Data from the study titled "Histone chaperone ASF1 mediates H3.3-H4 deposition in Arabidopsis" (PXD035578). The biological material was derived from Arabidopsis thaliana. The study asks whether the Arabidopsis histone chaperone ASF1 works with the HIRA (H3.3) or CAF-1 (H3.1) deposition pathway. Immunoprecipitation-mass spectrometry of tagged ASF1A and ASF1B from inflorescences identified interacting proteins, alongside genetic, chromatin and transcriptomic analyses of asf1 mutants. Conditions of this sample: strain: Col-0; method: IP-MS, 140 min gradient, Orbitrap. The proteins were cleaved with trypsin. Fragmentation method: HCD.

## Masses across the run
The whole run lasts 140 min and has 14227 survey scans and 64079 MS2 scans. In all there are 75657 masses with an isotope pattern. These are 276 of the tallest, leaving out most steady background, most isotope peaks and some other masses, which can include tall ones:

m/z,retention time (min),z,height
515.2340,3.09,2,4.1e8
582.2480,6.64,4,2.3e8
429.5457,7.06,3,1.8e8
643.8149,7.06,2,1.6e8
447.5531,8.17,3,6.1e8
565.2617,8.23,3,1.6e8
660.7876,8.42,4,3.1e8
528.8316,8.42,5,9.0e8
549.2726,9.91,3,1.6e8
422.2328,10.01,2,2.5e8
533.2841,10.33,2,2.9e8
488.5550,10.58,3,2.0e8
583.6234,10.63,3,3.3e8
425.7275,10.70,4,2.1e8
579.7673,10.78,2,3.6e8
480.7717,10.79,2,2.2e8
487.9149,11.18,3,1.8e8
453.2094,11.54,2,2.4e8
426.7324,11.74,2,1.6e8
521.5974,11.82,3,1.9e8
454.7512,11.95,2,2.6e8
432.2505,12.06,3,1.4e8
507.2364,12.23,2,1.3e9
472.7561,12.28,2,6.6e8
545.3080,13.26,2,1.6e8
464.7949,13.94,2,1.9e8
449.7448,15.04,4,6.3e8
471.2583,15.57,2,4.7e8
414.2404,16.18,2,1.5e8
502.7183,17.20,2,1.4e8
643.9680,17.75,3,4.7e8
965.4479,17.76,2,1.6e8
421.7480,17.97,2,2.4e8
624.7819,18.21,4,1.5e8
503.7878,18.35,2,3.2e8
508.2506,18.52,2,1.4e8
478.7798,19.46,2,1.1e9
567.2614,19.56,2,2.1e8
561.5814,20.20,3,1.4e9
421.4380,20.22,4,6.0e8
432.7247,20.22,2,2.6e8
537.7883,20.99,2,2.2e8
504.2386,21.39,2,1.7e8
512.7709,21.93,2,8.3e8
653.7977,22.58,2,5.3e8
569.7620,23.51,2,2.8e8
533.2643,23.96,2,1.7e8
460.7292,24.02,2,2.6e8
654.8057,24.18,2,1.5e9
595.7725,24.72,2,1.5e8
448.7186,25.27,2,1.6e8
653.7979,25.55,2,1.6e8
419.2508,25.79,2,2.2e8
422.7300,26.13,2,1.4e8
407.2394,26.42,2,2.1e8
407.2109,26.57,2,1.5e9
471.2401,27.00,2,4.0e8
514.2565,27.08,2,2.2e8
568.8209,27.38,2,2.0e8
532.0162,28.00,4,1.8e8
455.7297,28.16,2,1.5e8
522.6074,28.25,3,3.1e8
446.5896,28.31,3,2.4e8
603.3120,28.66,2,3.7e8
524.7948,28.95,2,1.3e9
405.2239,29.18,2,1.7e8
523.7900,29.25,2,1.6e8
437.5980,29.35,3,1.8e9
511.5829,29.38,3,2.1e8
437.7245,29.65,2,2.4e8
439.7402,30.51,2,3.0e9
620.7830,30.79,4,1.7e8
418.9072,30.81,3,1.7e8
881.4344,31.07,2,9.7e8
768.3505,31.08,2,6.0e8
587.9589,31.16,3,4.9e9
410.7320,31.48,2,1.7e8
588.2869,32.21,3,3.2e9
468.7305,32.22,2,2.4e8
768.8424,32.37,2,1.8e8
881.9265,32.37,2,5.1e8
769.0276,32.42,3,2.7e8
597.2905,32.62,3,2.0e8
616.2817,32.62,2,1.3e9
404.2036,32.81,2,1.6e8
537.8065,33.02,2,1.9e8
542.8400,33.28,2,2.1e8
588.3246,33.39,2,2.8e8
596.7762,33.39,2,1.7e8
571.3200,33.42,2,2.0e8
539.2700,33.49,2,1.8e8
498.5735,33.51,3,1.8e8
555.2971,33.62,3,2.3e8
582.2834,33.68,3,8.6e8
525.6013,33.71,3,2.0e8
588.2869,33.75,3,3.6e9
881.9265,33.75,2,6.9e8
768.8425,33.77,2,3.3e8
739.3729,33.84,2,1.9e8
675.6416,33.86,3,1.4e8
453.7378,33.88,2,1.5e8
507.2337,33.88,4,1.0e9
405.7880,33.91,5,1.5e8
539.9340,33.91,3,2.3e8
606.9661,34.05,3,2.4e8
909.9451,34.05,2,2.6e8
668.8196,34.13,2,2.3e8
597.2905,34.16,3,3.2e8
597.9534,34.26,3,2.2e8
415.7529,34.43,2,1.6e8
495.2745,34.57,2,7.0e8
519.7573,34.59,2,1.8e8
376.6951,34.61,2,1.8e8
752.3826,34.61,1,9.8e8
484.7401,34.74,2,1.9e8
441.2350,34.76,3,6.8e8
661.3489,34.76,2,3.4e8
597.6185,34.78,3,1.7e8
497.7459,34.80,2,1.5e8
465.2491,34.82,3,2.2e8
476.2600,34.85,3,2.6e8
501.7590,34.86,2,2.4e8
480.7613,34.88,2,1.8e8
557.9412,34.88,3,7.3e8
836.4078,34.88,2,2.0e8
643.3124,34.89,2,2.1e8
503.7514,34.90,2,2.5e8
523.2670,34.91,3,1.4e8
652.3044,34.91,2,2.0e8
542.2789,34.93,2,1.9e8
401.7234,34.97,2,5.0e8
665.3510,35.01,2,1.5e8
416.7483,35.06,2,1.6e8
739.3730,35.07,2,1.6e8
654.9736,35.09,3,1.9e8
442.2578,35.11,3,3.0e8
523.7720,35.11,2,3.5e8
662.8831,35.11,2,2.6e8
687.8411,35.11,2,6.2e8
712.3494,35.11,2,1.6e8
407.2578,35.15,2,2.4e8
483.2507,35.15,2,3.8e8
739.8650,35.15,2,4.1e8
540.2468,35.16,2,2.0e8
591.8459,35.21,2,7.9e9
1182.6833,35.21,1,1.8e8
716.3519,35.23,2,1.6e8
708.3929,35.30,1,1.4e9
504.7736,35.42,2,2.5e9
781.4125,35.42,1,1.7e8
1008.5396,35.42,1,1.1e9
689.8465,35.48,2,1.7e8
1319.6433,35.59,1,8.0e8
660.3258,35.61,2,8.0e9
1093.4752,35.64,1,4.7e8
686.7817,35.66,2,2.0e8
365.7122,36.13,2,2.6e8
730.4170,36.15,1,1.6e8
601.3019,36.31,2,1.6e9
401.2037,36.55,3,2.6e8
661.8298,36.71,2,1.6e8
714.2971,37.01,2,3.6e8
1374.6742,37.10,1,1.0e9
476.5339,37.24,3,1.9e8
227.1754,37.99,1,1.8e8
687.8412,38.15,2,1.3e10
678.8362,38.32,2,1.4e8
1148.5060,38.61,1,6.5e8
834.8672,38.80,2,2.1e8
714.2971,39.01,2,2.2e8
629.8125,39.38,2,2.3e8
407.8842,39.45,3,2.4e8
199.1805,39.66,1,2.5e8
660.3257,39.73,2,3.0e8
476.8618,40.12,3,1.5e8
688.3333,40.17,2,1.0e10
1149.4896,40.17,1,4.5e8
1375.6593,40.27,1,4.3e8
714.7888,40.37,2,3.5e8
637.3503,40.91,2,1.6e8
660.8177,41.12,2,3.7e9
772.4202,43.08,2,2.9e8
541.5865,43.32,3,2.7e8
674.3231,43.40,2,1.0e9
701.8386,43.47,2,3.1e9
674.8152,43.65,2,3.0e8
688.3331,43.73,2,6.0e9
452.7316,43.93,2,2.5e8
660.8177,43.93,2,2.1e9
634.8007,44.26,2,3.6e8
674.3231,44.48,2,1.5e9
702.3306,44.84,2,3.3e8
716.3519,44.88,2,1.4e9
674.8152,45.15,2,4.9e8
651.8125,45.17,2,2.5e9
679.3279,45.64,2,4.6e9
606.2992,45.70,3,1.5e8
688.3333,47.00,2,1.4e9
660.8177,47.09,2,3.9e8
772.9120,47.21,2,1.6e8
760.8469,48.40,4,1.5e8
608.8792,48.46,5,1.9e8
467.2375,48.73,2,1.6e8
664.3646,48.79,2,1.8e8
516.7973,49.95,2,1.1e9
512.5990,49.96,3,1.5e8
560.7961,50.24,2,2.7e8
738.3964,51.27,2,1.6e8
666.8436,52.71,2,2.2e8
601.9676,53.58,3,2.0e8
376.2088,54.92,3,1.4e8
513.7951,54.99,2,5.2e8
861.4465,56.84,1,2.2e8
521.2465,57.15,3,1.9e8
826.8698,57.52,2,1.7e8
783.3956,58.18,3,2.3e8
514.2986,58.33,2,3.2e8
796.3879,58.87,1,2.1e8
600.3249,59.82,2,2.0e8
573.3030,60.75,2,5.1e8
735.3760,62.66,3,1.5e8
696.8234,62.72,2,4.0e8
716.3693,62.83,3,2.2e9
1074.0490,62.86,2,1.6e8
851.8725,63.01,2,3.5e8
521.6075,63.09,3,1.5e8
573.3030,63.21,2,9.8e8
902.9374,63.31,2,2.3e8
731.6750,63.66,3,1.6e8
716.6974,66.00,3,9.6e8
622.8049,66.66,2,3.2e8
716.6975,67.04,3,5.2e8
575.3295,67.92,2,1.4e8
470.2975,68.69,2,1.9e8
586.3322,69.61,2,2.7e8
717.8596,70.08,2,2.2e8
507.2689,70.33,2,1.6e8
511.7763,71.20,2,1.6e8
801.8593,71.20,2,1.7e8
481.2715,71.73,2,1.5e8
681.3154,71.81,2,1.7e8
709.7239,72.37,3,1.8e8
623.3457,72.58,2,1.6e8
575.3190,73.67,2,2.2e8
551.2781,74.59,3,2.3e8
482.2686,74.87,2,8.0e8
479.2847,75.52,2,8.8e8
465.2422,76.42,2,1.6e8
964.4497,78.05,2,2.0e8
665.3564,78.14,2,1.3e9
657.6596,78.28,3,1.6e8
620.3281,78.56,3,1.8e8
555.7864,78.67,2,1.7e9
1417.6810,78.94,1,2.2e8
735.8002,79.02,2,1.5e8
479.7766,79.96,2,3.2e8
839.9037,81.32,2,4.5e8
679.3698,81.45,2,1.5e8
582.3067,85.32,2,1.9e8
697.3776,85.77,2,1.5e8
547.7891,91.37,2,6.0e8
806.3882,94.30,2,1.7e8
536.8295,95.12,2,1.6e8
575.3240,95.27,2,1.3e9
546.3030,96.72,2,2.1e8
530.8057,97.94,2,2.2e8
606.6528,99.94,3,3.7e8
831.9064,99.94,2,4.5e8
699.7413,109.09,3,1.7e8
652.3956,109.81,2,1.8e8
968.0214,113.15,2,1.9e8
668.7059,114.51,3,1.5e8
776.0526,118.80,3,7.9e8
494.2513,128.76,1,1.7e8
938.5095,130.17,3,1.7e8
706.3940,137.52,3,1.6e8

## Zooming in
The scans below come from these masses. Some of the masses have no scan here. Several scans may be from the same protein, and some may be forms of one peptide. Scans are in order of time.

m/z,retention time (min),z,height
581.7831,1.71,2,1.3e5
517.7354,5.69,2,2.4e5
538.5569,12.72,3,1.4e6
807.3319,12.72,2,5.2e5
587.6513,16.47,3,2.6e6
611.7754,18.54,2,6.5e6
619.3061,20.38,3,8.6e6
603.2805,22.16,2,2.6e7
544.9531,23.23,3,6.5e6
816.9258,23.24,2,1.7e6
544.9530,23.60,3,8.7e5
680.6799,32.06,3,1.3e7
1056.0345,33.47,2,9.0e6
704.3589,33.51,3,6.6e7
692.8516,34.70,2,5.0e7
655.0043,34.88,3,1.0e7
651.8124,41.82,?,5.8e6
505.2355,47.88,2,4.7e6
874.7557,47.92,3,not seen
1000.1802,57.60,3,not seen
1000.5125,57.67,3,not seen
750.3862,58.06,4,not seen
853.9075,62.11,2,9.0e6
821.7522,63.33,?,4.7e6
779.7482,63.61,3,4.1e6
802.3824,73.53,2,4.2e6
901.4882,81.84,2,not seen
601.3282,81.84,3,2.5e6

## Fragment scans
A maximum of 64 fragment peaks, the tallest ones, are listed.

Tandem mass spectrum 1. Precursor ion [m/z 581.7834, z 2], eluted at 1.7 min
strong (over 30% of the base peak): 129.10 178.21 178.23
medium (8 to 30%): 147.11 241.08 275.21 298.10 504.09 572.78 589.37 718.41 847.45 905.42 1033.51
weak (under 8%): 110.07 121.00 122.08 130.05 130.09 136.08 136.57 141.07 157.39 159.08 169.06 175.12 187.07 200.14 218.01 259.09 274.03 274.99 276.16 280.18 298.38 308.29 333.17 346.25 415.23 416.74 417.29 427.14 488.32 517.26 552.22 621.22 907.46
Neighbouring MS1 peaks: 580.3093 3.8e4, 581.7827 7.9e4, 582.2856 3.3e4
ID: EGEEETAAAKK
Probability: 99%
Other contenders: n/a
Protein: Eukaryotic translation initiation factor 5B (AT9943_LOCUS5686, A0A7G2E3E1)
Peaks accounted for:
| m/z | ion |
|---|---|
| 129.10 | y1-H2O |
| 130.09 | y1-NH3 |
| 147.11 | y1 |
| 159.08 | a2 |
| 169.06 | b2-H2O |
| 187.07 | b2 |
| 275.21 | y2 |
| 298.10 | b3-H2O |
| 346.25 | y3 |
| 415.23 | y8-H2O++ |
| 417.29 | y4 |
| 427.14 | b4-H2O |
| 488.32 | y5 |
| 517.26 | y10++ |
| 572.78 | prec-H2O++ |
| 589.37 | y6 |
| 718.41 | y7 |
| 847.45 | y8 |
| 1033.51 | y10 |

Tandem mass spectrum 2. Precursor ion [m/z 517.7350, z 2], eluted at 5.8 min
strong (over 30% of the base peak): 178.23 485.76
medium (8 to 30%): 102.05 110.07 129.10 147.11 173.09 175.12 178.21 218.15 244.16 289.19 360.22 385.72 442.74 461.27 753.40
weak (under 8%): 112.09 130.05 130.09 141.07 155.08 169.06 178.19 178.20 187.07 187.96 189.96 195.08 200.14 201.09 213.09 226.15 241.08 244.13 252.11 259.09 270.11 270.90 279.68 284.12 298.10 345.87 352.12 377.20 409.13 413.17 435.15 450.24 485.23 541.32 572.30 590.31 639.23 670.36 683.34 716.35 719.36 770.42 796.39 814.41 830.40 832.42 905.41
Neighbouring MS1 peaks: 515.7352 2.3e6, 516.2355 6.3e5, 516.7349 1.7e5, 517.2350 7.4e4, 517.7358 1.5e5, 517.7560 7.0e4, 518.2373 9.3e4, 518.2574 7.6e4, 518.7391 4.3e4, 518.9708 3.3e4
Relative to scan 1, this peptide measures about 128.10 Da lighter. The peaks in common include that scan's b2 and y1. Moved by the same mass: that scan's y3 to 218.15 (y2 here), y4 to 289.19 (y3 here), y5 to 360.22 (y4 here), y6 to 461.27 (y5 here), y7 to 590.31 (y6 here).
ID: EGEEETAAAK
Probability: 99%
Other contenders: n/a
Protein: Eukaryotic translation initiation factor 5B (AT9943_LOCUS5686, A0A7G2E3E1)
Peaks accounted for:
| m/z | ion |
|---|---|
| 102.05 | a1 |
| 129.10 | y1-H2O |
| 130.09 | y1-NH3 |
| 147.11 | y1 |
| 169.06 | b2-H2O |
| 187.07 | b2 |
| 200.14 | y2-H2O |
| 218.15 | y2 |
| 289.19 | y3 |
| 298.10 | b3-H2O |
| 360.22 | y4 |
| 461.27 | y5 |
| 572.30 | y6-H2O |
| 590.31 | y6 |
| 719.36 | y7 |
| 905.41 | y9 |

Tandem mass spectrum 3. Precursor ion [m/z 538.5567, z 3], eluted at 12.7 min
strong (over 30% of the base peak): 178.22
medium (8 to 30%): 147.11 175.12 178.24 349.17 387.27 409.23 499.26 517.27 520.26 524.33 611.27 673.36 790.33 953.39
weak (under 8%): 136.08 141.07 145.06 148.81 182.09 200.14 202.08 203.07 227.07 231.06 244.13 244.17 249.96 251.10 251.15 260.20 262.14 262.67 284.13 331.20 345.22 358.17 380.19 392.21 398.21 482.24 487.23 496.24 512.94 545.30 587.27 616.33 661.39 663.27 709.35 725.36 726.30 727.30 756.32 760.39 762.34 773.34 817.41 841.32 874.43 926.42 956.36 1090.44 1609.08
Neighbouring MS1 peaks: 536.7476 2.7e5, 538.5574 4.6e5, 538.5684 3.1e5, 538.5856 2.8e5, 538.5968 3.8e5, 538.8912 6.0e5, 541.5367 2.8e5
ID: KGTQQDDDDDFSDK
Probability: 99%
Other contenders: n/a
Protein: Eukaryotic translation initiation factor 5B (AT9943_LOCUS5686, A0A7G2E3E1)
Peaks accounted for:
| m/z | ion |
|---|---|
| 147.11 | y1 |
| 244.13 | y2-H2O |
| 262.14 | y2 |
| 349.17 | y3 |
| 398.21 | b4-NH3 |
| 496.24 | y4 |
| 611.27 | y5 |
| 726.30 | y6 |
| 756.32 | b7-NH3 |
| 773.34 | b7 |
| 841.32 | y7 |
Likely co-fragmented peptide: SRQDSSEYHHLVR (3+), giving y1 175.12, y3 387.27, b4 487.23, y4 524.33, y5 661.39, b7 790.33

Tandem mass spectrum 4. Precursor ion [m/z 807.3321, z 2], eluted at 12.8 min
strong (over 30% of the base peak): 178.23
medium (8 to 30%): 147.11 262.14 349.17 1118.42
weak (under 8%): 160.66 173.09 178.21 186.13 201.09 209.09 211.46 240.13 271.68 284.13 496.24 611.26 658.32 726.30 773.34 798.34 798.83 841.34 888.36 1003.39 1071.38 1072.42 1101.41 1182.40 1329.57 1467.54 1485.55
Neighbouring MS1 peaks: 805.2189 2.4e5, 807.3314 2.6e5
Same neutral mass as scan 3, at another charge and at about the same time. The peaks in common include that scan's b7, y1, y2, y3, y4, y5 and y6.
ID: KGTQQDDDDDFSDK
Probability: 99%
Other contenders: n/a
Protein: Eukaryotic translation initiation factor 5B (AT9943_LOCUS5686, A0A7G2E3E1)
Peaks accounted for:
| m/z | ion |
|---|---|
| 147.11 | y1 |
| 186.13 | b2 |
| 262.14 | y2 |
| 349.17 | y3 |
| 496.24 | y4 |
| 611.26 | y5 |
| 658.32 | b6 |
| 726.30 | y6 |
| 773.34 | b7 |
| 798.34 | prec-H2O++ |
| 798.83 | prec-NH3++ |
| 888.36 | b8 |
| 1003.39 | b9 |
| 1071.38 | y9 |
| 1101.41 | b10-NH3 |
| 1118.42 | b10 |
| 1182.40 | y10-NH3 |
| 1467.54 | b13 |
| 1485.55 | y13 |

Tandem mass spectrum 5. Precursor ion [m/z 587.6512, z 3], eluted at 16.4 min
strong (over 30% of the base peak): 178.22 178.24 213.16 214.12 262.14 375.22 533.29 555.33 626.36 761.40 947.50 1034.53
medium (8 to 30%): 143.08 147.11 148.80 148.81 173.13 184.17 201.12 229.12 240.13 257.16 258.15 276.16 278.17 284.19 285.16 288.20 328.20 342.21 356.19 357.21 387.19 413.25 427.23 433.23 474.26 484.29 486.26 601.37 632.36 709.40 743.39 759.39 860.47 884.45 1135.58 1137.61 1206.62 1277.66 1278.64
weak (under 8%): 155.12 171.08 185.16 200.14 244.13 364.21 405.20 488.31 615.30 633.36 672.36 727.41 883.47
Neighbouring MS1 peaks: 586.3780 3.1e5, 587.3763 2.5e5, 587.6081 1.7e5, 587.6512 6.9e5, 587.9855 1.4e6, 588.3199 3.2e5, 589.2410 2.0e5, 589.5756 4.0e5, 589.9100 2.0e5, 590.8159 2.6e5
ID: KAAAAAAATSSVEVKEEK
Probability: 99%
Other contenders: n/a
Protein: Eukaryotic translation initiation factor 5B (AT9943_LOCUS5686, A0A7G2E3E1)
Peaks accounted for:
| m/z | ion |
|---|---|
| 143.08 | int(AA) |
| 147.11 | y1 |
| 200.14 | b2 |
| 201.12 | int(VE-CO) |
| 214.12 | int(AAA) |
| 229.12 | int(VE) |
| 244.13 | int(AAT) |
| 258.15 | y2-H2O |
| 276.16 | y2 |
| 278.17 | b7++ |
| 285.16 | int(AAAA) |
| 342.21 | b4 |
| 357.21 | int(EVK) |
| 364.21 | b9++ |
| 387.19 | y3-H2O |
| 405.20 | y3 |
| 413.25 | b5 |
| 474.26 | y8++ |
| 484.29 | b6 |
| 486.26 | int(EVKE) |
| 533.29 | y4 |
| 555.33 | b7 |
| 626.36 | b8 |
| 632.36 | y5 |
| 709.40 | b9-H2O |
| 727.41 | b9 |
| 743.39 | b16++ |
| 761.40 | y6 |
| 860.47 | y7 |
| 883.47 | b11-H2O |
| 884.45 | b11-NH3 |
| 947.50 | y8 |
| 1034.53 | y9 |
| 1135.58 | y10 |
| 1206.62 | y11 |
| 1277.66 | y12 |

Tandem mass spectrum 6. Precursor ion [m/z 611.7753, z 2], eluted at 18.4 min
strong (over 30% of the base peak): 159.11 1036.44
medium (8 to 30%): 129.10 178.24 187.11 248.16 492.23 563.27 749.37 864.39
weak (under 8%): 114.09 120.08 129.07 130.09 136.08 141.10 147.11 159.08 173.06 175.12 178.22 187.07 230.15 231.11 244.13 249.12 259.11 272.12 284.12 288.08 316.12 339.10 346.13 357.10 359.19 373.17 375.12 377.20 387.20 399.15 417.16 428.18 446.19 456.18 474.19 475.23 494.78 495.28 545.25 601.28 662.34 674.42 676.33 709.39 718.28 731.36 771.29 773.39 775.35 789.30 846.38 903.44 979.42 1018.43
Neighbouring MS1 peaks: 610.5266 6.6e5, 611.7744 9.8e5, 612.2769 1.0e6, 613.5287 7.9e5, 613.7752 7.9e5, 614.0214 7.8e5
ID: SVGDDSVADETK
Probability: 99%
Other contenders: n/a
Protein: Eukaryotic translation initiation factor 5B (AT9943_LOCUS5686, A0A7G2E3E1)
Peaks accounted for:
| m/z | ion |
|---|---|
| 129.10 | y1-H2O |
| 130.09 | y1-NH3 |
| 147.11 | y1 |
| 159.11 | a2 |
| 173.06 | int(GD) |
| 187.07 | int(AD) |
| 187.11 | b2 |
| 230.15 | y2-H2O |
| 244.13 | b3 |
| 248.16 | y2 |
| 272.12 | int(VGD) |
| 288.08 | int(GDD) |
| 316.12 | int(ADE) |
| 359.19 | y3-H2O |
| 373.17 | int(DSVA) |
| 375.12 | int(GDDS) |
| 377.20 | y3 |
| 417.16 | int(DDSV) |
| 446.19 | a5 |
| 456.18 | b5-H2O |
| 474.19 | b5 |
| 492.23 | y4 |
| 545.25 | y5-H2O |
| 563.27 | y5 |
| 662.34 | y6 |
| 731.36 | y7-H2O |
| 749.37 | y7 |
| 846.38 | y8-H2O |
| 864.39 | y8 |
| 979.42 | y9 |
| 1018.43 | y10-H2O |
| 1036.44 | y10 |

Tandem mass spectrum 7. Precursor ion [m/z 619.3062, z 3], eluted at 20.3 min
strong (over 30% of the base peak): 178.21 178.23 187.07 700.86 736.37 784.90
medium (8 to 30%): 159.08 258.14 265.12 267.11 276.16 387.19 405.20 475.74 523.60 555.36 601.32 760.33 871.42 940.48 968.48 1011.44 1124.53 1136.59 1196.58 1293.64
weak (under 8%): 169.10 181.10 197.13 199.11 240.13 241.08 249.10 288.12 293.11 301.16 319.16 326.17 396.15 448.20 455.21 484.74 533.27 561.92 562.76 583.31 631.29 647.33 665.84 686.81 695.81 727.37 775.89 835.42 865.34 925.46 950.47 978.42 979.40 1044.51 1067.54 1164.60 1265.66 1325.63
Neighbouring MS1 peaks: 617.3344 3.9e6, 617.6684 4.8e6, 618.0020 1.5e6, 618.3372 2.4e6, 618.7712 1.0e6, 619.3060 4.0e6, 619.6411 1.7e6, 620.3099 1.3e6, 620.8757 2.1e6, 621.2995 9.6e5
ID: GETPAAERPASSTPVEEK
Probability: 90%
Other contenders: n/a
Protein: Eukaryotic translation initiation factor 5B (AT9943_LOCUS5686, A0A7G2E3E1)
Peaks accounted for:
| m/z | ion |
|---|---|
| 159.08 | a2 |
| 187.07 | b2 |
| 240.13 | int(PAA) |
| 258.14 | y2-H2O |
| 276.16 | y2 |
| 288.12 | b3 |
| 301.16 | y5++ |
| 326.17 | int(PVE) |
| 387.19 | y3-H2O |
| 405.20 | y3 |
| 455.21 | int(PVEE) |
| 523.60 | y15+++ |
| 583.31 | y5-H2O |
| 601.32 | y5 |
| 700.86 | y13++ |
| 727.37 | y14-H2O++ |
| 736.37 | y14++ |
| 775.89 | y15-H2O++ |
| 784.90 | y15++ |
| 835.42 | y16++ |

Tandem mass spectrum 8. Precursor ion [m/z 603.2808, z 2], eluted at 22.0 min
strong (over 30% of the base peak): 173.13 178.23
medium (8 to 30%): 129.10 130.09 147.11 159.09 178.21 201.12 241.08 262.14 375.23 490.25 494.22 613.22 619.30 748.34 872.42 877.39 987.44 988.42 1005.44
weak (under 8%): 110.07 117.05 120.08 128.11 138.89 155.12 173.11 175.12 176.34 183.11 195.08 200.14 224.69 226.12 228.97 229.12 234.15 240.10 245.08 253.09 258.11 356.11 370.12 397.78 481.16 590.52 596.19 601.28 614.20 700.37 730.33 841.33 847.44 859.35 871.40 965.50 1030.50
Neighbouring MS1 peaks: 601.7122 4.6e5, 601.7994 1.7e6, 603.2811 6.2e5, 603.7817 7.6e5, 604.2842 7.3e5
ID: TVQEEEDLDK
Probability: 99%
Other contenders: n/a
Protein: Eukaryotic translation initiation factor 5B (AT9943_LOCUS5686, A0A7G2E3E1)
Peaks accounted for:
| m/z | ion |
|---|---|
| 129.10 | y1-H2O |
| 130.09 | y1-NH3 |
| 147.11 | y1 |
| 173.13 | a2 |
| 183.11 | b2-H2O |
| 201.12 | b2 |
| 229.12 | int(DL) |
| 240.10 | int(QE-H2O) |
| 245.08 | int(ED) |
| 258.11 | int(QE) |
| 262.14 | y2 |
| 375.23 | y3 |
| 490.25 | y4 |
| 494.22 | y8-H2O++ |
| 601.28 | y5-H2O |
| 619.30 | y5 |
| 730.33 | y6-H2O |
| 748.34 | y6 |
| 877.39 | y7 |
| 987.44 | y8-H2O |
| 988.42 | y8-NH3 |
| 1005.44 | y8 |

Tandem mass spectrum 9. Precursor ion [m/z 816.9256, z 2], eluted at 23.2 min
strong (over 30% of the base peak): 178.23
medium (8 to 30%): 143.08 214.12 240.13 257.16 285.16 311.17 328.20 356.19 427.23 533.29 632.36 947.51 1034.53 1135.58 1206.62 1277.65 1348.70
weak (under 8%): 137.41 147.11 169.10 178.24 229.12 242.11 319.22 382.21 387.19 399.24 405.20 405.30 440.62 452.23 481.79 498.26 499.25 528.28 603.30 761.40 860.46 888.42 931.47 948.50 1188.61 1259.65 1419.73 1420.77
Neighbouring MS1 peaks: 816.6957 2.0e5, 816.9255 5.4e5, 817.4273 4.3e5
Relative to scan 5, the neutral mass is about 128.10 Da lighter. Recurring here: that scan's y5, y6, y7, y8, y9, y10, y11 and y12. Moved by the same mass: scan 5's b4 to 214.12 (b3 here), b5 to 285.16 (b4 here), b6 to 356.19 (b5 here), b7 to 427.23 (b6 here), b8 to 498.26 (b7 here).
ID: AAAAAAATSSVEVKEEK
Probability: 99%
Other contenders: n/a
Protein: Eukaryotic translation initiation factor 5B (AT9943_LOCUS5686, A0A7G2E3E1)
Peaks accounted for:
| m/z | ion |
|---|---|
| 143.08 | b2 |
| 147.11 | y1 |
| 214.12 | b3 |
| 229.12 | int(VE) |
| 257.16 | a4 |
| 285.16 | b4 |
| 328.20 | a5 |
| 356.19 | b5 |
| 387.19 | y3-H2O |
| 399.24 | a6 |
| 405.20 | y3 |
| 427.23 | b6 |
| 498.26 | b7 |
| 533.29 | y4 |
| 632.36 | y5 |
| 761.40 | y6 |
| 860.46 | y7 |
| 947.51 | y8 |
| 1034.53 | y9 |
| 1135.58 | y10 |
| 1188.61 | y11-H2O |
| 1206.62 | y11 |
| 1259.65 | y12-H2O |
| 1277.65 | y12 |
| 1348.70 | y13 |
| 1419.73 | y14 |

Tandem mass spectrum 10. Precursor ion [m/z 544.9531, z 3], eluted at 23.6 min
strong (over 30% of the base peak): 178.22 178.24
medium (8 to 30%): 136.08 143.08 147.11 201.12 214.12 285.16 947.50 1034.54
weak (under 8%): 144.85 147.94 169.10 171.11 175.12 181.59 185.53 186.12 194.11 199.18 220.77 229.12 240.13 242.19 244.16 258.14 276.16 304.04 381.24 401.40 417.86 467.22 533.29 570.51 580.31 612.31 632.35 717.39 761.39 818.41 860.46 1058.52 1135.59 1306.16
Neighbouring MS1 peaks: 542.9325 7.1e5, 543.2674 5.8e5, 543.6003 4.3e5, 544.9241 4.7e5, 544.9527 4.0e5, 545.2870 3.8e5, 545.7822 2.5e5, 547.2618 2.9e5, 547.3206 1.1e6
The same neutral mass as scan 9, in a different charge state and at about the same time. The peaks in common include scan 9's b4, y1, y4, y6, y7, y8, y9 and y10.
ID: AAAAAAATSSVEVKEEK
Probability: 99%
Other contenders: n/a
Protein: Eukaryotic translation initiation factor 5B (AT9943_LOCUS5686, A0A7G2E3E1)
Peaks accounted for:
| m/z | ion |
|---|---|
| 143.08 | b2 |
| 147.11 | y1 |
| 186.12 | a3 |
| 214.12 | b3 |
| 258.14 | y2-H2O |
| 276.16 | y2 |
| 285.16 | b4 |
| 533.29 | y4 |
| 761.39 | y6 |
| 860.46 | y7 |
| 947.50 | y8 |
| 1034.54 | y9 |
| 1135.59 | y10 |

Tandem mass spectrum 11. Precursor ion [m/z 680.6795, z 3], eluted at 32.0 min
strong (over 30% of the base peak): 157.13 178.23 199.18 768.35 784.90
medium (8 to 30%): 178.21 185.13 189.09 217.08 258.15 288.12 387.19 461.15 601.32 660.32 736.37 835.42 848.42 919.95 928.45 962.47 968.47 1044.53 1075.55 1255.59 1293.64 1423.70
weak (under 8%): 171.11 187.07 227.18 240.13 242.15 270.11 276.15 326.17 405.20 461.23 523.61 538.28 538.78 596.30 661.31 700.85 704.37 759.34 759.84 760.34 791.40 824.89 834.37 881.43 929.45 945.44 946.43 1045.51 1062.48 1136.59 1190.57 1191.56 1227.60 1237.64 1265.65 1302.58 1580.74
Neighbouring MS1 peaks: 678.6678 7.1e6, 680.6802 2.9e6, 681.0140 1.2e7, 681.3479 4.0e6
Relative to scan 7, this peptide measures about 184.12 Da heavier. The peaks in common include scan 7's y2, y3, y5, y13++, y14++, y15++ and y16++.
ID: ALGETPAAERPASSTPVEEK
Probability: 99%
Other contenders: n/a
Protein: Eukaryotic translation initiation factor 5B (AT9943_LOCUS5686, A0A7G2E3E1)
Peaks accounted for:
| m/z | ion |
|---|---|
| 157.13 | a2 |
| 185.13 | b2 |
| 240.13 | int(PAA) |
| 242.15 | b3 |
| 258.15 | y2-H2O |
| 270.11 | int(GET-H2O) |
| 276.15 | y2 |
| 288.12 | int(GET) |
| 387.19 | y3-H2O |
| 405.20 | y3 |
| 538.28 | b11-H2O++ |
| 538.78 | b11-H2O++ isotope |
| 601.32 | y5 |
| 700.85 | y13++ |
| 736.37 | y14++ |
| 784.90 | y15++ |
| 835.42 | y16++ |
| 919.95 | y18-NH3++ |
| 928.45 | y18++ |
| 1044.53 | y10 |
| 1075.55 | b11-H2O |

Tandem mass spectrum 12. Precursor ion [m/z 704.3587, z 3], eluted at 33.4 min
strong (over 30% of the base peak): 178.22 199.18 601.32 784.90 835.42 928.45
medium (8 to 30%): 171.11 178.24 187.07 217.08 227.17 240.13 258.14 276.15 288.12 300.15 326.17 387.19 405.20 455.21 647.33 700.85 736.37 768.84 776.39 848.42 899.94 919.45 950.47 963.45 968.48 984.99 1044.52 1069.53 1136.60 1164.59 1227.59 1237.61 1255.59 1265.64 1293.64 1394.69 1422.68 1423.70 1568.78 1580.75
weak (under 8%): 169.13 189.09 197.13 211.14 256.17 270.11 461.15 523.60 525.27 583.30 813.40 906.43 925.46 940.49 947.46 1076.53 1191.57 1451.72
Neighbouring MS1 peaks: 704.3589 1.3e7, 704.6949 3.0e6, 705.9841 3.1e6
Compared with scan 11, this peptide measures about 71.04 Da heavier. Recurring here: scan 11's y3, y5, y10, y13++, y14++, y15++, y16++ and y18++. Shifted by that mass: that scan's b2 to 256.17 (b3 here).
ID: AALGETPAAERPASSTPVEEK
Probability: 99%
Other contenders: n/a
Protein: Eukaryotic translation initiation factor 5B (AT9943_LOCUS5686, A0A7G2E3E1)
Peaks accounted for:
| m/z | ion |
|---|---|
| 169.13 | int(PV-CO) |
| 171.11 | int(LG) |
| 187.07 | int(GE) |
| 189.09 | int(ST) |
| 197.13 | int(PV) |
| 240.13 | int(PAA) |
| 256.17 | b3 |
| 258.14 | y2-H2O |
| 270.11 | int(GET-H2O) |
| 276.15 | y2 |
| 288.12 | int(GET) |
| 300.15 | int(LGE) |
| 326.17 | int(PVE) |
| 387.19 | y3-H2O |
| 405.20 | y3 |
| 455.21 | int(PVEE) |
| 525.27 | int(PAAER) |
| 583.30 | y5-H2O |
| 601.32 | y5 |
| 700.85 | y13++ |
| 736.37 | y14++ |
| 776.39 | y15-NH3++ |
| 784.90 | y15++ |
| 835.42 | y16++ |
| 899.94 | y17++ |
| 919.45 | y18-H2O++ |
| 928.45 | y18++ |
| 947.46 | y9 |
| 984.99 | y19++ |
| 1044.52 | y10 |
| 1136.60 | a12 |
| 1164.59 | b12 |
| 1568.78 | y15 |

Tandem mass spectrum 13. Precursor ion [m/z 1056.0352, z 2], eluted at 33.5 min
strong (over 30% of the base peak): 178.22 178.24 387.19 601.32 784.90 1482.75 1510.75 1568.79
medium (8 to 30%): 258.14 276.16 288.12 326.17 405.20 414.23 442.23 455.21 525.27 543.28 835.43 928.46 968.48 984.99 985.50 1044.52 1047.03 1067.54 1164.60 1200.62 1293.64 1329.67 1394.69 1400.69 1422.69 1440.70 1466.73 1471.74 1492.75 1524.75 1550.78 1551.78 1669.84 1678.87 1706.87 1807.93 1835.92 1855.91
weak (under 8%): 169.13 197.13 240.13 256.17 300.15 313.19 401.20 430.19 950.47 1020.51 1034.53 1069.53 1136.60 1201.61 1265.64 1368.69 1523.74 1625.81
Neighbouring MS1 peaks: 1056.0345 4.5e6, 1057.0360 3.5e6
The same neutral mass as scan 12, in a different charge state and at about the same time. Recurring here: that scan's y3, y5, y10, y15, y15++, y16++, y18++ and y19++.
ID: AALGETPAAERPASSTPVEEK
Probability: 99%
Other contenders: n/a
Protein: Eukaryotic translation initiation factor 5B (AT9943_LOCUS5686, A0A7G2E3E1)
Peaks accounted for:
| m/z | ion |
|---|---|
| 169.13 | int(PV-CO) |
| 197.13 | int(PV) |
| 240.13 | int(PAA) |
| 256.17 | b3 |
| 258.14 | y2-H2O |
| 276.16 | y2 |
| 288.12 | int(GET) |
| 300.15 | int(LGE) |
| 313.19 | b4 |
| 326.17 | int(PVE) |
| 387.19 | y3-H2O |
| 401.20 | int(LGET) |
| 405.20 | y3 |
| 414.23 | a5 |
| 442.23 | b5 |
| 455.21 | int(PVEE) |
| 525.27 | b6-H2O |
| 543.28 | b6 |
| 601.32 | y5 |
| 784.90 | y15++ |
| 835.43 | y16++ |
| 928.46 | y18++ |
| 984.99 | y19++ |
| 985.50 | y19++ isotope |
| 1020.51 | y20++ |
| 1044.52 | y10 |
| 1047.03 | prec-H2O++ |
| 1067.54 | b11 |
| 1136.60 | a12 |
| 1164.60 | b12 |
| 1200.62 | y11 |
| 1329.67 | y12 |
| 1400.69 | y13 |
| 1471.74 | y14 |
| 1482.75 | a16 |
| 1492.75 | b16-H2O |
| 1510.75 | b16 |
| 1550.78 | y15-H2O |
| 1551.78 | y15-NH3 |
| 1568.79 | y15 |
| 1669.84 | y16 |
| 1678.87 | a18 |
| 1706.87 | b18 |
| 1835.92 | b19 |
| 1855.91 | y18 |

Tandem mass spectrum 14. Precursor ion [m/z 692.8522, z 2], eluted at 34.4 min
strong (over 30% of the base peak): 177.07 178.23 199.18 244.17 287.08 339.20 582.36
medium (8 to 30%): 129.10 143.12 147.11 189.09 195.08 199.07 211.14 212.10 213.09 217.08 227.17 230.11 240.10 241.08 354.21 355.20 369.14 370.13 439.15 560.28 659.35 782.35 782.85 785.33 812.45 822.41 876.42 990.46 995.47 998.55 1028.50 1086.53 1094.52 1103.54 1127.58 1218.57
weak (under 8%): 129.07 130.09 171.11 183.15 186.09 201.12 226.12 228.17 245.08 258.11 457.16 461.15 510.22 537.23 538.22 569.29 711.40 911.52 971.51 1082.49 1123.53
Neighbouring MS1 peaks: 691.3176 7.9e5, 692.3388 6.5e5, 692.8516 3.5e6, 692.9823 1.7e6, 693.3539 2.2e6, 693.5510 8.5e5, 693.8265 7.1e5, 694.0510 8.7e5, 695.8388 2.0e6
ID: QEESVTEPLQPK
Probability: 99%
Other contenders: n/a
Protein: Eukaryotic translation initiation factor 5B (AT9943_LOCUS5686, A0A7G2E3E1)
Peaks accounted for:
| m/z | ion |
|---|---|
| 129.10 | y1-H2O |
| 130.09 | y1-NH3 |
| 147.11 | y1 |
| 230.11 | a2 |
| 240.10 | b2-H2O |
| 241.08 | b2-NH3 |
| 244.17 | y2 |
| 258.11 | b2 |
| 339.20 | int(PLQ) |
| 354.21 | y3-H2O |
| 355.20 | y3-NH3 |
| 369.14 | b3-H2O |
| 370.13 | b3-NH3 |
| 457.16 | b4-NH3 |
| 582.36 | y5 |
| 711.40 | y6 |
| 785.33 | b7-H2O |
| 812.45 | y7 |
| 911.52 | y8 |
| 995.47 | b9-H2O |
| 998.55 | y9 |
| 1123.53 | b10-H2O |

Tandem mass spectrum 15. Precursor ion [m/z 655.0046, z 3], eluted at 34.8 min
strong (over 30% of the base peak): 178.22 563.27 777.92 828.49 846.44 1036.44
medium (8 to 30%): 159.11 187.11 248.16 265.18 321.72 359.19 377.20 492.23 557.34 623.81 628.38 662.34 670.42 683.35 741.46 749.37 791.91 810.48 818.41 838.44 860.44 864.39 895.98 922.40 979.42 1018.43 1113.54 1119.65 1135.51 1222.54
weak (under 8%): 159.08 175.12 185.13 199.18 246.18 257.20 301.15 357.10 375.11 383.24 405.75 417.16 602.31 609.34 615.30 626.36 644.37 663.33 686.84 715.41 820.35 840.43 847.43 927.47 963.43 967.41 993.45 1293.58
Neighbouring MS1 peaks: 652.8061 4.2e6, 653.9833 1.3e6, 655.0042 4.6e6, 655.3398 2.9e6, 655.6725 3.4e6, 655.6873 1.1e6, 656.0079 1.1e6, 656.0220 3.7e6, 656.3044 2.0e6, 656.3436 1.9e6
Relative to scan 6, the neutral mass is about 740.46 Da heavier. Recurring here: scan 6's y3, y4, y5, y6, y7, y8, y9 and y10.
ID: KKGGSVLASVGDDSVADETK
Probability: 99%
Other contenders: n/a
Protein: Eukaryotic translation initiation factor 5B (AT9943_LOCUS5686, A0A7G2E3E1)
Peaks accounted for:
| m/z | ion |
|---|---|
| 159.08 | int(AS) |
| 159.11 | int(SV-CO) |
| 185.13 | int(LA) |
| 187.11 | int(SV) |
| 248.16 | y2 |
| 257.20 | b2 |
| 301.15 | int(GGSV) |
| 359.19 | y3-H2O |
| 375.11 | int(GDDS) |
| 377.20 | y3 |
| 405.75 | b9-H2O++ |
| 417.16 | int(DDSV) |
| 492.23 | y4 |
| 557.34 | b6 |
| 563.27 | y5 |
| 662.34 | y6 |
| 670.42 | b7 |
| 741.46 | b8 |
| 749.37 | y7 |
| 810.48 | b9-H2O |
| 828.49 | b9 |
| 864.39 | y8 |
| 979.42 | y9 |
| 1018.43 | y10-H2O |
| 1036.44 | y10 |
| 1135.51 | y11 |
| 1222.54 | y12 |
| 1293.58 | y13 |

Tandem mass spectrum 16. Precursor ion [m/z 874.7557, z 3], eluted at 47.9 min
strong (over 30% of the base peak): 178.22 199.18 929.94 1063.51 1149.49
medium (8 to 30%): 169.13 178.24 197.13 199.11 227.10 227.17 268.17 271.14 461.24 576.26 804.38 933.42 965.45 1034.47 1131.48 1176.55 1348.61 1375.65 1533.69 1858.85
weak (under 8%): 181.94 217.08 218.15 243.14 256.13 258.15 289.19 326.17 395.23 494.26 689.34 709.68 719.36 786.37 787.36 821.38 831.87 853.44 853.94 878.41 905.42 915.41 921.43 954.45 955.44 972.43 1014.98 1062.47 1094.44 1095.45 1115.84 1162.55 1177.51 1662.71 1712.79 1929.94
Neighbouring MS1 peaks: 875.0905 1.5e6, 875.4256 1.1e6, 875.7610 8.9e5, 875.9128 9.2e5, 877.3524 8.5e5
Compared with scan 2, the neutral mass is about 1587.79 Da heavier. Shared peaks include scan 2's y2, y3, y7 and y9.
ID: AAQPEPVAPVENAGEKEGEEETAAAK
Probability: 99%
Other contenders: n/a
Protein: Eukaryotic translation initiation factor 5B (AT9943_LOCUS5686, A0A7G2E3E1)
Peaks accounted for:
| m/z | ion |
|---|---|
| 218.15 | y2 |
| 243.14 | a3 |
| 268.17 | int(PVA) |
| 271.14 | b3 |
| 289.19 | y3 |
| 326.17 | int(EPV) |
| 494.26 | int(PEPVA) |
| 719.36 | y7 |
| 831.87 | y16++ |
| 905.42 | y9 |
| 921.43 | y18-NH3++ |
| 929.94 | y18++ |
| 965.45 | y19++ |
| 1014.98 | y20++ |
| 1034.47 | y10 |
| 1063.51 | y21++ |
| 1162.55 | y11 |
| 1176.55 | y23++ |
| 1348.61 | y13 |
| 1533.69 | y15 |
| 1858.85 | y18 |
| 1929.94 | y19 |

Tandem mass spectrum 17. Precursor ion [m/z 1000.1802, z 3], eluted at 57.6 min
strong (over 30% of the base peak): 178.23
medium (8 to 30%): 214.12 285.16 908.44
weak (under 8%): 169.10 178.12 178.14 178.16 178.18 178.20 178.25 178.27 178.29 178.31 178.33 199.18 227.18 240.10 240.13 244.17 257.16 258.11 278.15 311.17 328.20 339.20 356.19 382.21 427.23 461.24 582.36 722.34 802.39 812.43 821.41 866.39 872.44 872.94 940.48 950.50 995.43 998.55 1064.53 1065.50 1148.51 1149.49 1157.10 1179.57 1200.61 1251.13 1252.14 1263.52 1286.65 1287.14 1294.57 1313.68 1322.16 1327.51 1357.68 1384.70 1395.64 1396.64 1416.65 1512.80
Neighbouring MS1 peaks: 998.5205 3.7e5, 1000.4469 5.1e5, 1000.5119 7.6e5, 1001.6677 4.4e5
Compared with scan 10, this peptide measures about 1365.68 Da heavier. The peaks in common include scan 10's b3 and b4. Shifted by that mass: scan 10's y1 to 1512.80 (y13 here).
ID: AAAAAAATSSVEVKEEKQEESVTEPLQPK
Probability: 99%
Other contenders: n/a
Protein: Eukaryotic translation initiation factor 5B (AT9943_LOCUS5686, A0A7G2E3E1)
Peaks accounted for:
| m/z | ion |
|---|---|
| 214.12 | b3 |
| 244.17 | y2 |
| 257.16 | a4 |
| 285.16 | b4 |
| 328.20 | a5 |
| 339.20 | int(PLQ) |
| 356.19 | b5 |
| 427.23 | b6 |
| 582.36 | y5 |
| 872.44 | b11 |
| 998.55 | y9 |
| 1157.10 | y20++ |
| 1200.61 | y21++ |
| 1251.13 | y22++ |
| 1286.65 | y23++ |
| 1322.16 | y24++ |
| 1357.68 | b15 |
| 1384.70 | y12 |
| 1512.80 | y13 |

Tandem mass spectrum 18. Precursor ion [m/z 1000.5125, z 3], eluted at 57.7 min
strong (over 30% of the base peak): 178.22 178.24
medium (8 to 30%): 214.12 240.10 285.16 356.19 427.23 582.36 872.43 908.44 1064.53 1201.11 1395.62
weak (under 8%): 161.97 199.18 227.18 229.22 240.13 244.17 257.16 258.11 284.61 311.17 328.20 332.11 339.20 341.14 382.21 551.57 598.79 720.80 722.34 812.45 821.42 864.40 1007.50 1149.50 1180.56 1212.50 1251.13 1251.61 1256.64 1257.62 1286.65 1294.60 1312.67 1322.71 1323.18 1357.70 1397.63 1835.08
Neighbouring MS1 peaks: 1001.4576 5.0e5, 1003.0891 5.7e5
ID: AAAAAAATSSVEVKEEKQEESVTEPLQPK selected as M+1
Probability: 90%
Other contenders: n/a
Protein: Eukaryotic translation initiation factor 5B (AT9943_LOCUS5686, A0A7G2E3E1)
Peaks accounted for:
| m/z | ion |
|---|---|
| 214.12 | b3 |
| 244.17 | y2 |
| 257.16 | a4 |
| 285.16 | b4 |
| 328.20 | a5 |
| 339.20 | int(PLQ) |
| 356.19 | b5 |
| 427.23 | b6 |
| 582.36 | y5 |
| 812.45 | y7 |
| 821.42 | y14++ |
| 1251.13 | y22++ |
| 1256.64 | y11 |
| 1257.62 | b25++ |
| 1286.65 | y23++ |
| 1357.70 | b15 |

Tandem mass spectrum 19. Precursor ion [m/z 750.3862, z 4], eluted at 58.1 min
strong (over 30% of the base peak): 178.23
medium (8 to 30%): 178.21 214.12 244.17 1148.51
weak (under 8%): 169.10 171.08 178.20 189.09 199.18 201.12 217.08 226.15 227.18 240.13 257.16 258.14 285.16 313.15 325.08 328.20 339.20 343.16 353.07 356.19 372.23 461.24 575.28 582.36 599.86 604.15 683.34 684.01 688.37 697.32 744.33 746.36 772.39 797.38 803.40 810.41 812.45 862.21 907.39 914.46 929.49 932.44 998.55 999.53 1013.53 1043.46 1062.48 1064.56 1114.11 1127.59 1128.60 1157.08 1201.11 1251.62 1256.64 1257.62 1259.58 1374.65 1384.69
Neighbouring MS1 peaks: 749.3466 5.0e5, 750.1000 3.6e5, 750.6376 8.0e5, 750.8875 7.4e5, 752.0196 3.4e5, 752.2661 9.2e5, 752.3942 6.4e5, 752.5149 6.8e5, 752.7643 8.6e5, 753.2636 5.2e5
Same neutral mass as scan 17, at another charge and at about the same time. The peaks in common include scan 17's b3, b4, b5, y2, y5, y9, y12 and y20++.
ID: AAAAAAATSSVEVKEEKQEESVTEPLQPK
Probability: 99%
Other contenders: n/a
Protein: Eukaryotic translation initiation factor 5B (AT9943_LOCUS5686, A0A7G2E3E1)
Peaks accounted for:
| m/z | ion |
|---|---|
| 214.12 | b3 |
| 226.15 | y2-H2O |
| 244.17 | y2 |
| 257.16 | a4 |
| 285.16 | b4 |
| 328.20 | a5 |
| 356.19 | b5 |
| 372.23 | y3 |
| 582.36 | y5 |
| 812.45 | y7 |
| 998.55 | y9 |
| 999.53 | y17++ |
| 1127.59 | y10 |
| 1128.60 | y10 isotope |
| 1157.08 | y20++ |
| 1256.64 | y11 |
| 1257.62 | b25++ |
| 1384.69 | y12 |

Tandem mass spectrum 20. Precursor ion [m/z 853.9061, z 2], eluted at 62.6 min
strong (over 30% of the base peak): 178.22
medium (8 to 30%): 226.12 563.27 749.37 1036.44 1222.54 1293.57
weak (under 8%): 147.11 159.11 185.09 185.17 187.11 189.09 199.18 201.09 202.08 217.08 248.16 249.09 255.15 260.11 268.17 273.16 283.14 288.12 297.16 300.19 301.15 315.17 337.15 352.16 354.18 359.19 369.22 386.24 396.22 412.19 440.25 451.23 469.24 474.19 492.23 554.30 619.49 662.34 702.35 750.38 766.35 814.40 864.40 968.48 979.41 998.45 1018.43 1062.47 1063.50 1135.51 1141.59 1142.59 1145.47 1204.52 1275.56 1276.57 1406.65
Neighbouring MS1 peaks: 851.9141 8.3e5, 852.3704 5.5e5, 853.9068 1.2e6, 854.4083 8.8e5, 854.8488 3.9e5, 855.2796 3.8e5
Relative to scan 15, this peptide measures about 256.19 Da lighter. Recurring here: that scan's y6, y7, y8, y9, y10, y11, y12 and y13. Shifted by that mass: that scan's b6 to 301.15 (b4 here).
ID: GGSVLASVGDDSVADETK
Probability: 99%
Other contenders: n/a
Protein: Eukaryotic translation initiation factor 5B (AT9943_LOCUS5686, A0A7G2E3E1)
Peaks accounted for:
| m/z | ion |
|---|---|
| 147.11 | y1 |
| 202.08 | b3 |
| 248.16 | y2 |
| 273.16 | a4 |
| 283.14 | b4-H2O |
| 301.15 | b4 |
| 315.17 | int(ASVG) |
| 359.19 | y3-H2O |
| 396.22 | b5-H2O |
| 492.23 | y4 |
| 554.30 | b7-H2O |
| 563.27 | y5 |
| 662.34 | y6 |
| 749.37 | y7 |
| 864.40 | y8 |
| 979.41 | y9 |
| 1018.43 | y10-H2O |
| 1036.44 | y10 |
| 1135.51 | y11 |
| 1204.52 | y12-H2O |
| 1222.54 | y12 |
| 1275.56 | y13-H2O |
| 1276.57 | y13-NH3 |
| 1293.57 | y13 |
| 1406.65 | y14 |

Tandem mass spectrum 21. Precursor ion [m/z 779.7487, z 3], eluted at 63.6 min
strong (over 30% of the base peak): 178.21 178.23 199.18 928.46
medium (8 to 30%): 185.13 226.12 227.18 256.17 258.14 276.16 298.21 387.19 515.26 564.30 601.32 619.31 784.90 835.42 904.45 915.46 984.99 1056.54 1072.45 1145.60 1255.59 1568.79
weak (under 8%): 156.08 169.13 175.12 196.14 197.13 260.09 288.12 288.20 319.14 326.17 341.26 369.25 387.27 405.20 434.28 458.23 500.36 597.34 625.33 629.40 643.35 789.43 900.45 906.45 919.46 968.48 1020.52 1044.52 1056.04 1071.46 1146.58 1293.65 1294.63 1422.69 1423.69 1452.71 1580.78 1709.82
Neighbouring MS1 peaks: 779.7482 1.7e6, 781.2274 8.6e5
Relative to scan 13, the neutral mass is about 226.17 Da heavier. The peaks in common include scan 13's y5, y10, y15, y15++, y16++, y18++, y19++ and y20++.
ID: LLAALGETPAAERPASSTPVEEK
Probability: 90%
Other contenders: n/a
Protein: Eukaryotic translation initiation factor 5B (AT9943_LOCUS5686, A0A7G2E3E1)
Peaks accounted for:
| m/z | ion |
|---|---|
| 199.18 | a2 |
| 227.18 | b2 |
| 256.17 | int(LAA) |
| 258.14 | y2-H2O |
| 276.16 | y2 |
| 288.12 | int(GET) |
| 298.21 | b3 |
| 326.17 | int(PVE) |
| 341.26 | a4 |
| 369.25 | b4 |
| 387.19 | y3-H2O |
| 405.20 | y3 |
| 601.32 | y5 |
| 784.90 | y15++ |
| 835.42 | y16++ |
| 919.46 | y18-H2O++ |
| 928.46 | y18++ |
| 984.99 | y19++ |
| 1020.52 | y20++ |
| 1044.52 | y10 |
| 1056.04 | y21++ |
| 1056.54 | y21++ isotope |
| 1568.79 | y15 |

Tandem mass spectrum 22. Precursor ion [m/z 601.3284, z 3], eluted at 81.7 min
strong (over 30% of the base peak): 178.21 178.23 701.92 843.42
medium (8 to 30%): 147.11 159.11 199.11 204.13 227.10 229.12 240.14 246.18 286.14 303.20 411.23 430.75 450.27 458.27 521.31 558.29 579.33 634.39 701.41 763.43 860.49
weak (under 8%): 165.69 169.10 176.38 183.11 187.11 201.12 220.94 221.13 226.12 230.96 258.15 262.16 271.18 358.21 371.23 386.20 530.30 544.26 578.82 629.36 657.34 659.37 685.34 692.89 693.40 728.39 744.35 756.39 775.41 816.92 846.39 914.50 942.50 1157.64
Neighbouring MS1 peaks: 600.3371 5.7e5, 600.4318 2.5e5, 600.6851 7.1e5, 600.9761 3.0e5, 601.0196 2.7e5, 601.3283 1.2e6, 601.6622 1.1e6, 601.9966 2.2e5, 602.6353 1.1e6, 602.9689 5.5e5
ID: VSAAGVKDDVPEIAFVGK
Probability: 99%
Other contenders: n/a
Protein: Eukaryotic translation initiation factor 5B (AT9943_LOCUS5686, A0A7G2E3E1)
Peaks accounted for:
| m/z | ion |
|---|---|
| 147.11 | y1 |
| 159.11 | a2 |
| 169.10 | b2-H2O |
| 187.11 | b2 |
| 204.13 | y2 |
| 240.14 | b3-H2O |
| 258.15 | b3 |
| 303.20 | y3 |
| 386.20 | b5 |
| 411.23 | int(PEIA) |
| 430.75 | y8++ |
| 450.27 | y4 |
| 521.31 | y5 |
| 558.29 | int(PEIAF) |
| 634.39 | y6 |
| 728.39 | b8 |
| 763.43 | y7 |
| 843.42 | b9 |
| 860.49 | y8 |
| 914.50 | a10 |
| 942.50 | b10 |

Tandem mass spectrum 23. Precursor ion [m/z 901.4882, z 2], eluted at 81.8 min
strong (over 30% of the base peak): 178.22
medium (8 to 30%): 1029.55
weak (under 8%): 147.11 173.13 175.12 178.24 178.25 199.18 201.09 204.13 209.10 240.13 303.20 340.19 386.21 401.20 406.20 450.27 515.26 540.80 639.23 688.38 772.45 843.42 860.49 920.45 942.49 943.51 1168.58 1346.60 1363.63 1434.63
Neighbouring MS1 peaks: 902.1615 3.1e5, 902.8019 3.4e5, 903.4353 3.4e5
The same neutral mass as scan 22, at another charge and at about the same time. Recurring here: that scan's b5, b9, b10, y1, y2, y3, y4 and y8.
ID: VSAAGVKDDVPEIAFVGK
Probability: 90%
Other contenders: n/a
Protein: Eukaryotic translation initiation factor 5B (AT9943_LOCUS5686, A0A7G2E3E1)
Peaks accounted for:
| m/z | ion |
|---|---|
| 147.11 | y1 |
| 204.13 | y2 |
| 240.13 | b3-H2O |
| 303.20 | y3 |
| 386.21 | b5 |
| 450.27 | y4 |
| 843.42 | b9 |
| 860.49 | y8 |
| 942.49 | b10 |
| 1168.58 | b12 |

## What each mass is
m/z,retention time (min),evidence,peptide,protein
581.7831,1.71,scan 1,EGEEETAAAKK,Eukaryotic translation initiation factor 5B (A0A7G2E3E1)
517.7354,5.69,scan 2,EGEEETAAAK,Eukaryotic translation initiation factor 5B (A0A7G2E3E1)
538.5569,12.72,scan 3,KGTQQDDDDDFSDK,Eukaryotic translation initiation factor 5B (A0A7G2E3E1)
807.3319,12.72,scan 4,KGTQQDDDDDFSDK,Eukaryotic translation initiation factor 5B (A0A7G2E3E1)
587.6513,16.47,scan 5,KAAAAAAATSSVEVKEEK,Eukaryotic translation initiation factor 5B (A0A7G2E3E1)
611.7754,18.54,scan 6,SVGDDSVADETK,Eukaryotic translation initiation factor 5B (A0A7G2E3E1)
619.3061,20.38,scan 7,GETPAAERPASSTPVEEK,Eukaryotic translation initiation factor 5B (A0A7G2E3E1)
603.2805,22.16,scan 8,TVQEEEDLDK,Eukaryotic translation initiation factor 5B (A0A7G2E3E1)
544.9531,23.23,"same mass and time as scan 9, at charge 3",AAAAAAATSSVEVKEEK,Eukaryotic translation initiation factor 5B (A0A7G2E3E1)
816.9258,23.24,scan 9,AAAAAAATSSVEVKEEK,Eukaryotic translation initiation factor 5B (A0A7G2E3E1)
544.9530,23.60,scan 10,AAAAAAATSSVEVKEEK,Eukaryotic translation initiation factor 5B (A0A7G2E3E1)
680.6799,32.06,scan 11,ALGETPAAERPASSTPVEEK,Eukaryotic translation initiation factor 5B (A0A7G2E3E1)
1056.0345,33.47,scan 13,AALGETPAAERPASSTPVEEK,Eukaryotic translation initiation factor 5B (A0A7G2E3E1)
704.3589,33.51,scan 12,AALGETPAAERPASSTPVEEK,Eukaryotic translation initiation factor 5B (A0A7G2E3E1)
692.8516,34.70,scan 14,QEESVTEPLQPK,Eukaryotic translation initiation factor 5B (A0A7G2E3E1)
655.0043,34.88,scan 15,KKGGSVLASVGDDSVADETK,Eukaryotic translation initiation factor 5B (A0A7G2E3E1)
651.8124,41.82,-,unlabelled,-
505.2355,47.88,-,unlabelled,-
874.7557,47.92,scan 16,AAQPEPVAPVENAGEKEGEEETAAAK,Eukaryotic translation initiation factor 5B (A0A7G2E3E1)
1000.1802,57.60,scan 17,AAAAAAATSSVEVKEEKQEESVTEPLQPK,Eukaryotic translation initiation factor 5B (A0A7G2E3E1)
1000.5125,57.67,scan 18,AAAAAAATSSVEVKEEKQEESVTEPLQPK selected as M+1,Eukaryotic translation initiation factor 5B (A0A7G2E3E1)
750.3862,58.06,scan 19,AAAAAAATSSVEVKEEKQEESVTEPLQPK,Eukaryotic translation initiation factor 5B (A0A7G2E3E1)
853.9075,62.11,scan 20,GGSVLASVGDDSVADETK,Eukaryotic translation initiation factor 5B (A0A7G2E3E1)
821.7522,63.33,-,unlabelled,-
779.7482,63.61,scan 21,LLAALGETPAAERPASSTPVEEK,Eukaryotic translation initiation factor 5B (A0A7G2E3E1)
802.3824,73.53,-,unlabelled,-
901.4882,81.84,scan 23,VSAAGVKDDVPEIAFVGK,Eukaryotic translation initiation factor 5B (A0A7G2E3E1)
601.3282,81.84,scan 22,VSAAGVKDDVPEIAFVGK,Eukaryotic translation initiation factor 5B (A0A7G2E3E1)

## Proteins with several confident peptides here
- Scans 1, 2, 3, 4, 5, 6, 7, 8, 9, 10, 11, 12, 13, 14, 15, 16, 17, 18, 19, 20, 21, 22 and 23: 17 peptides of Eukaryotic translation initiation factor 5B (AT9943_LOCUS5686, A0A7G2E3E1). These scans cover residues 72-103, 250-269, 296-355 and 367-396 of its 1311 residues.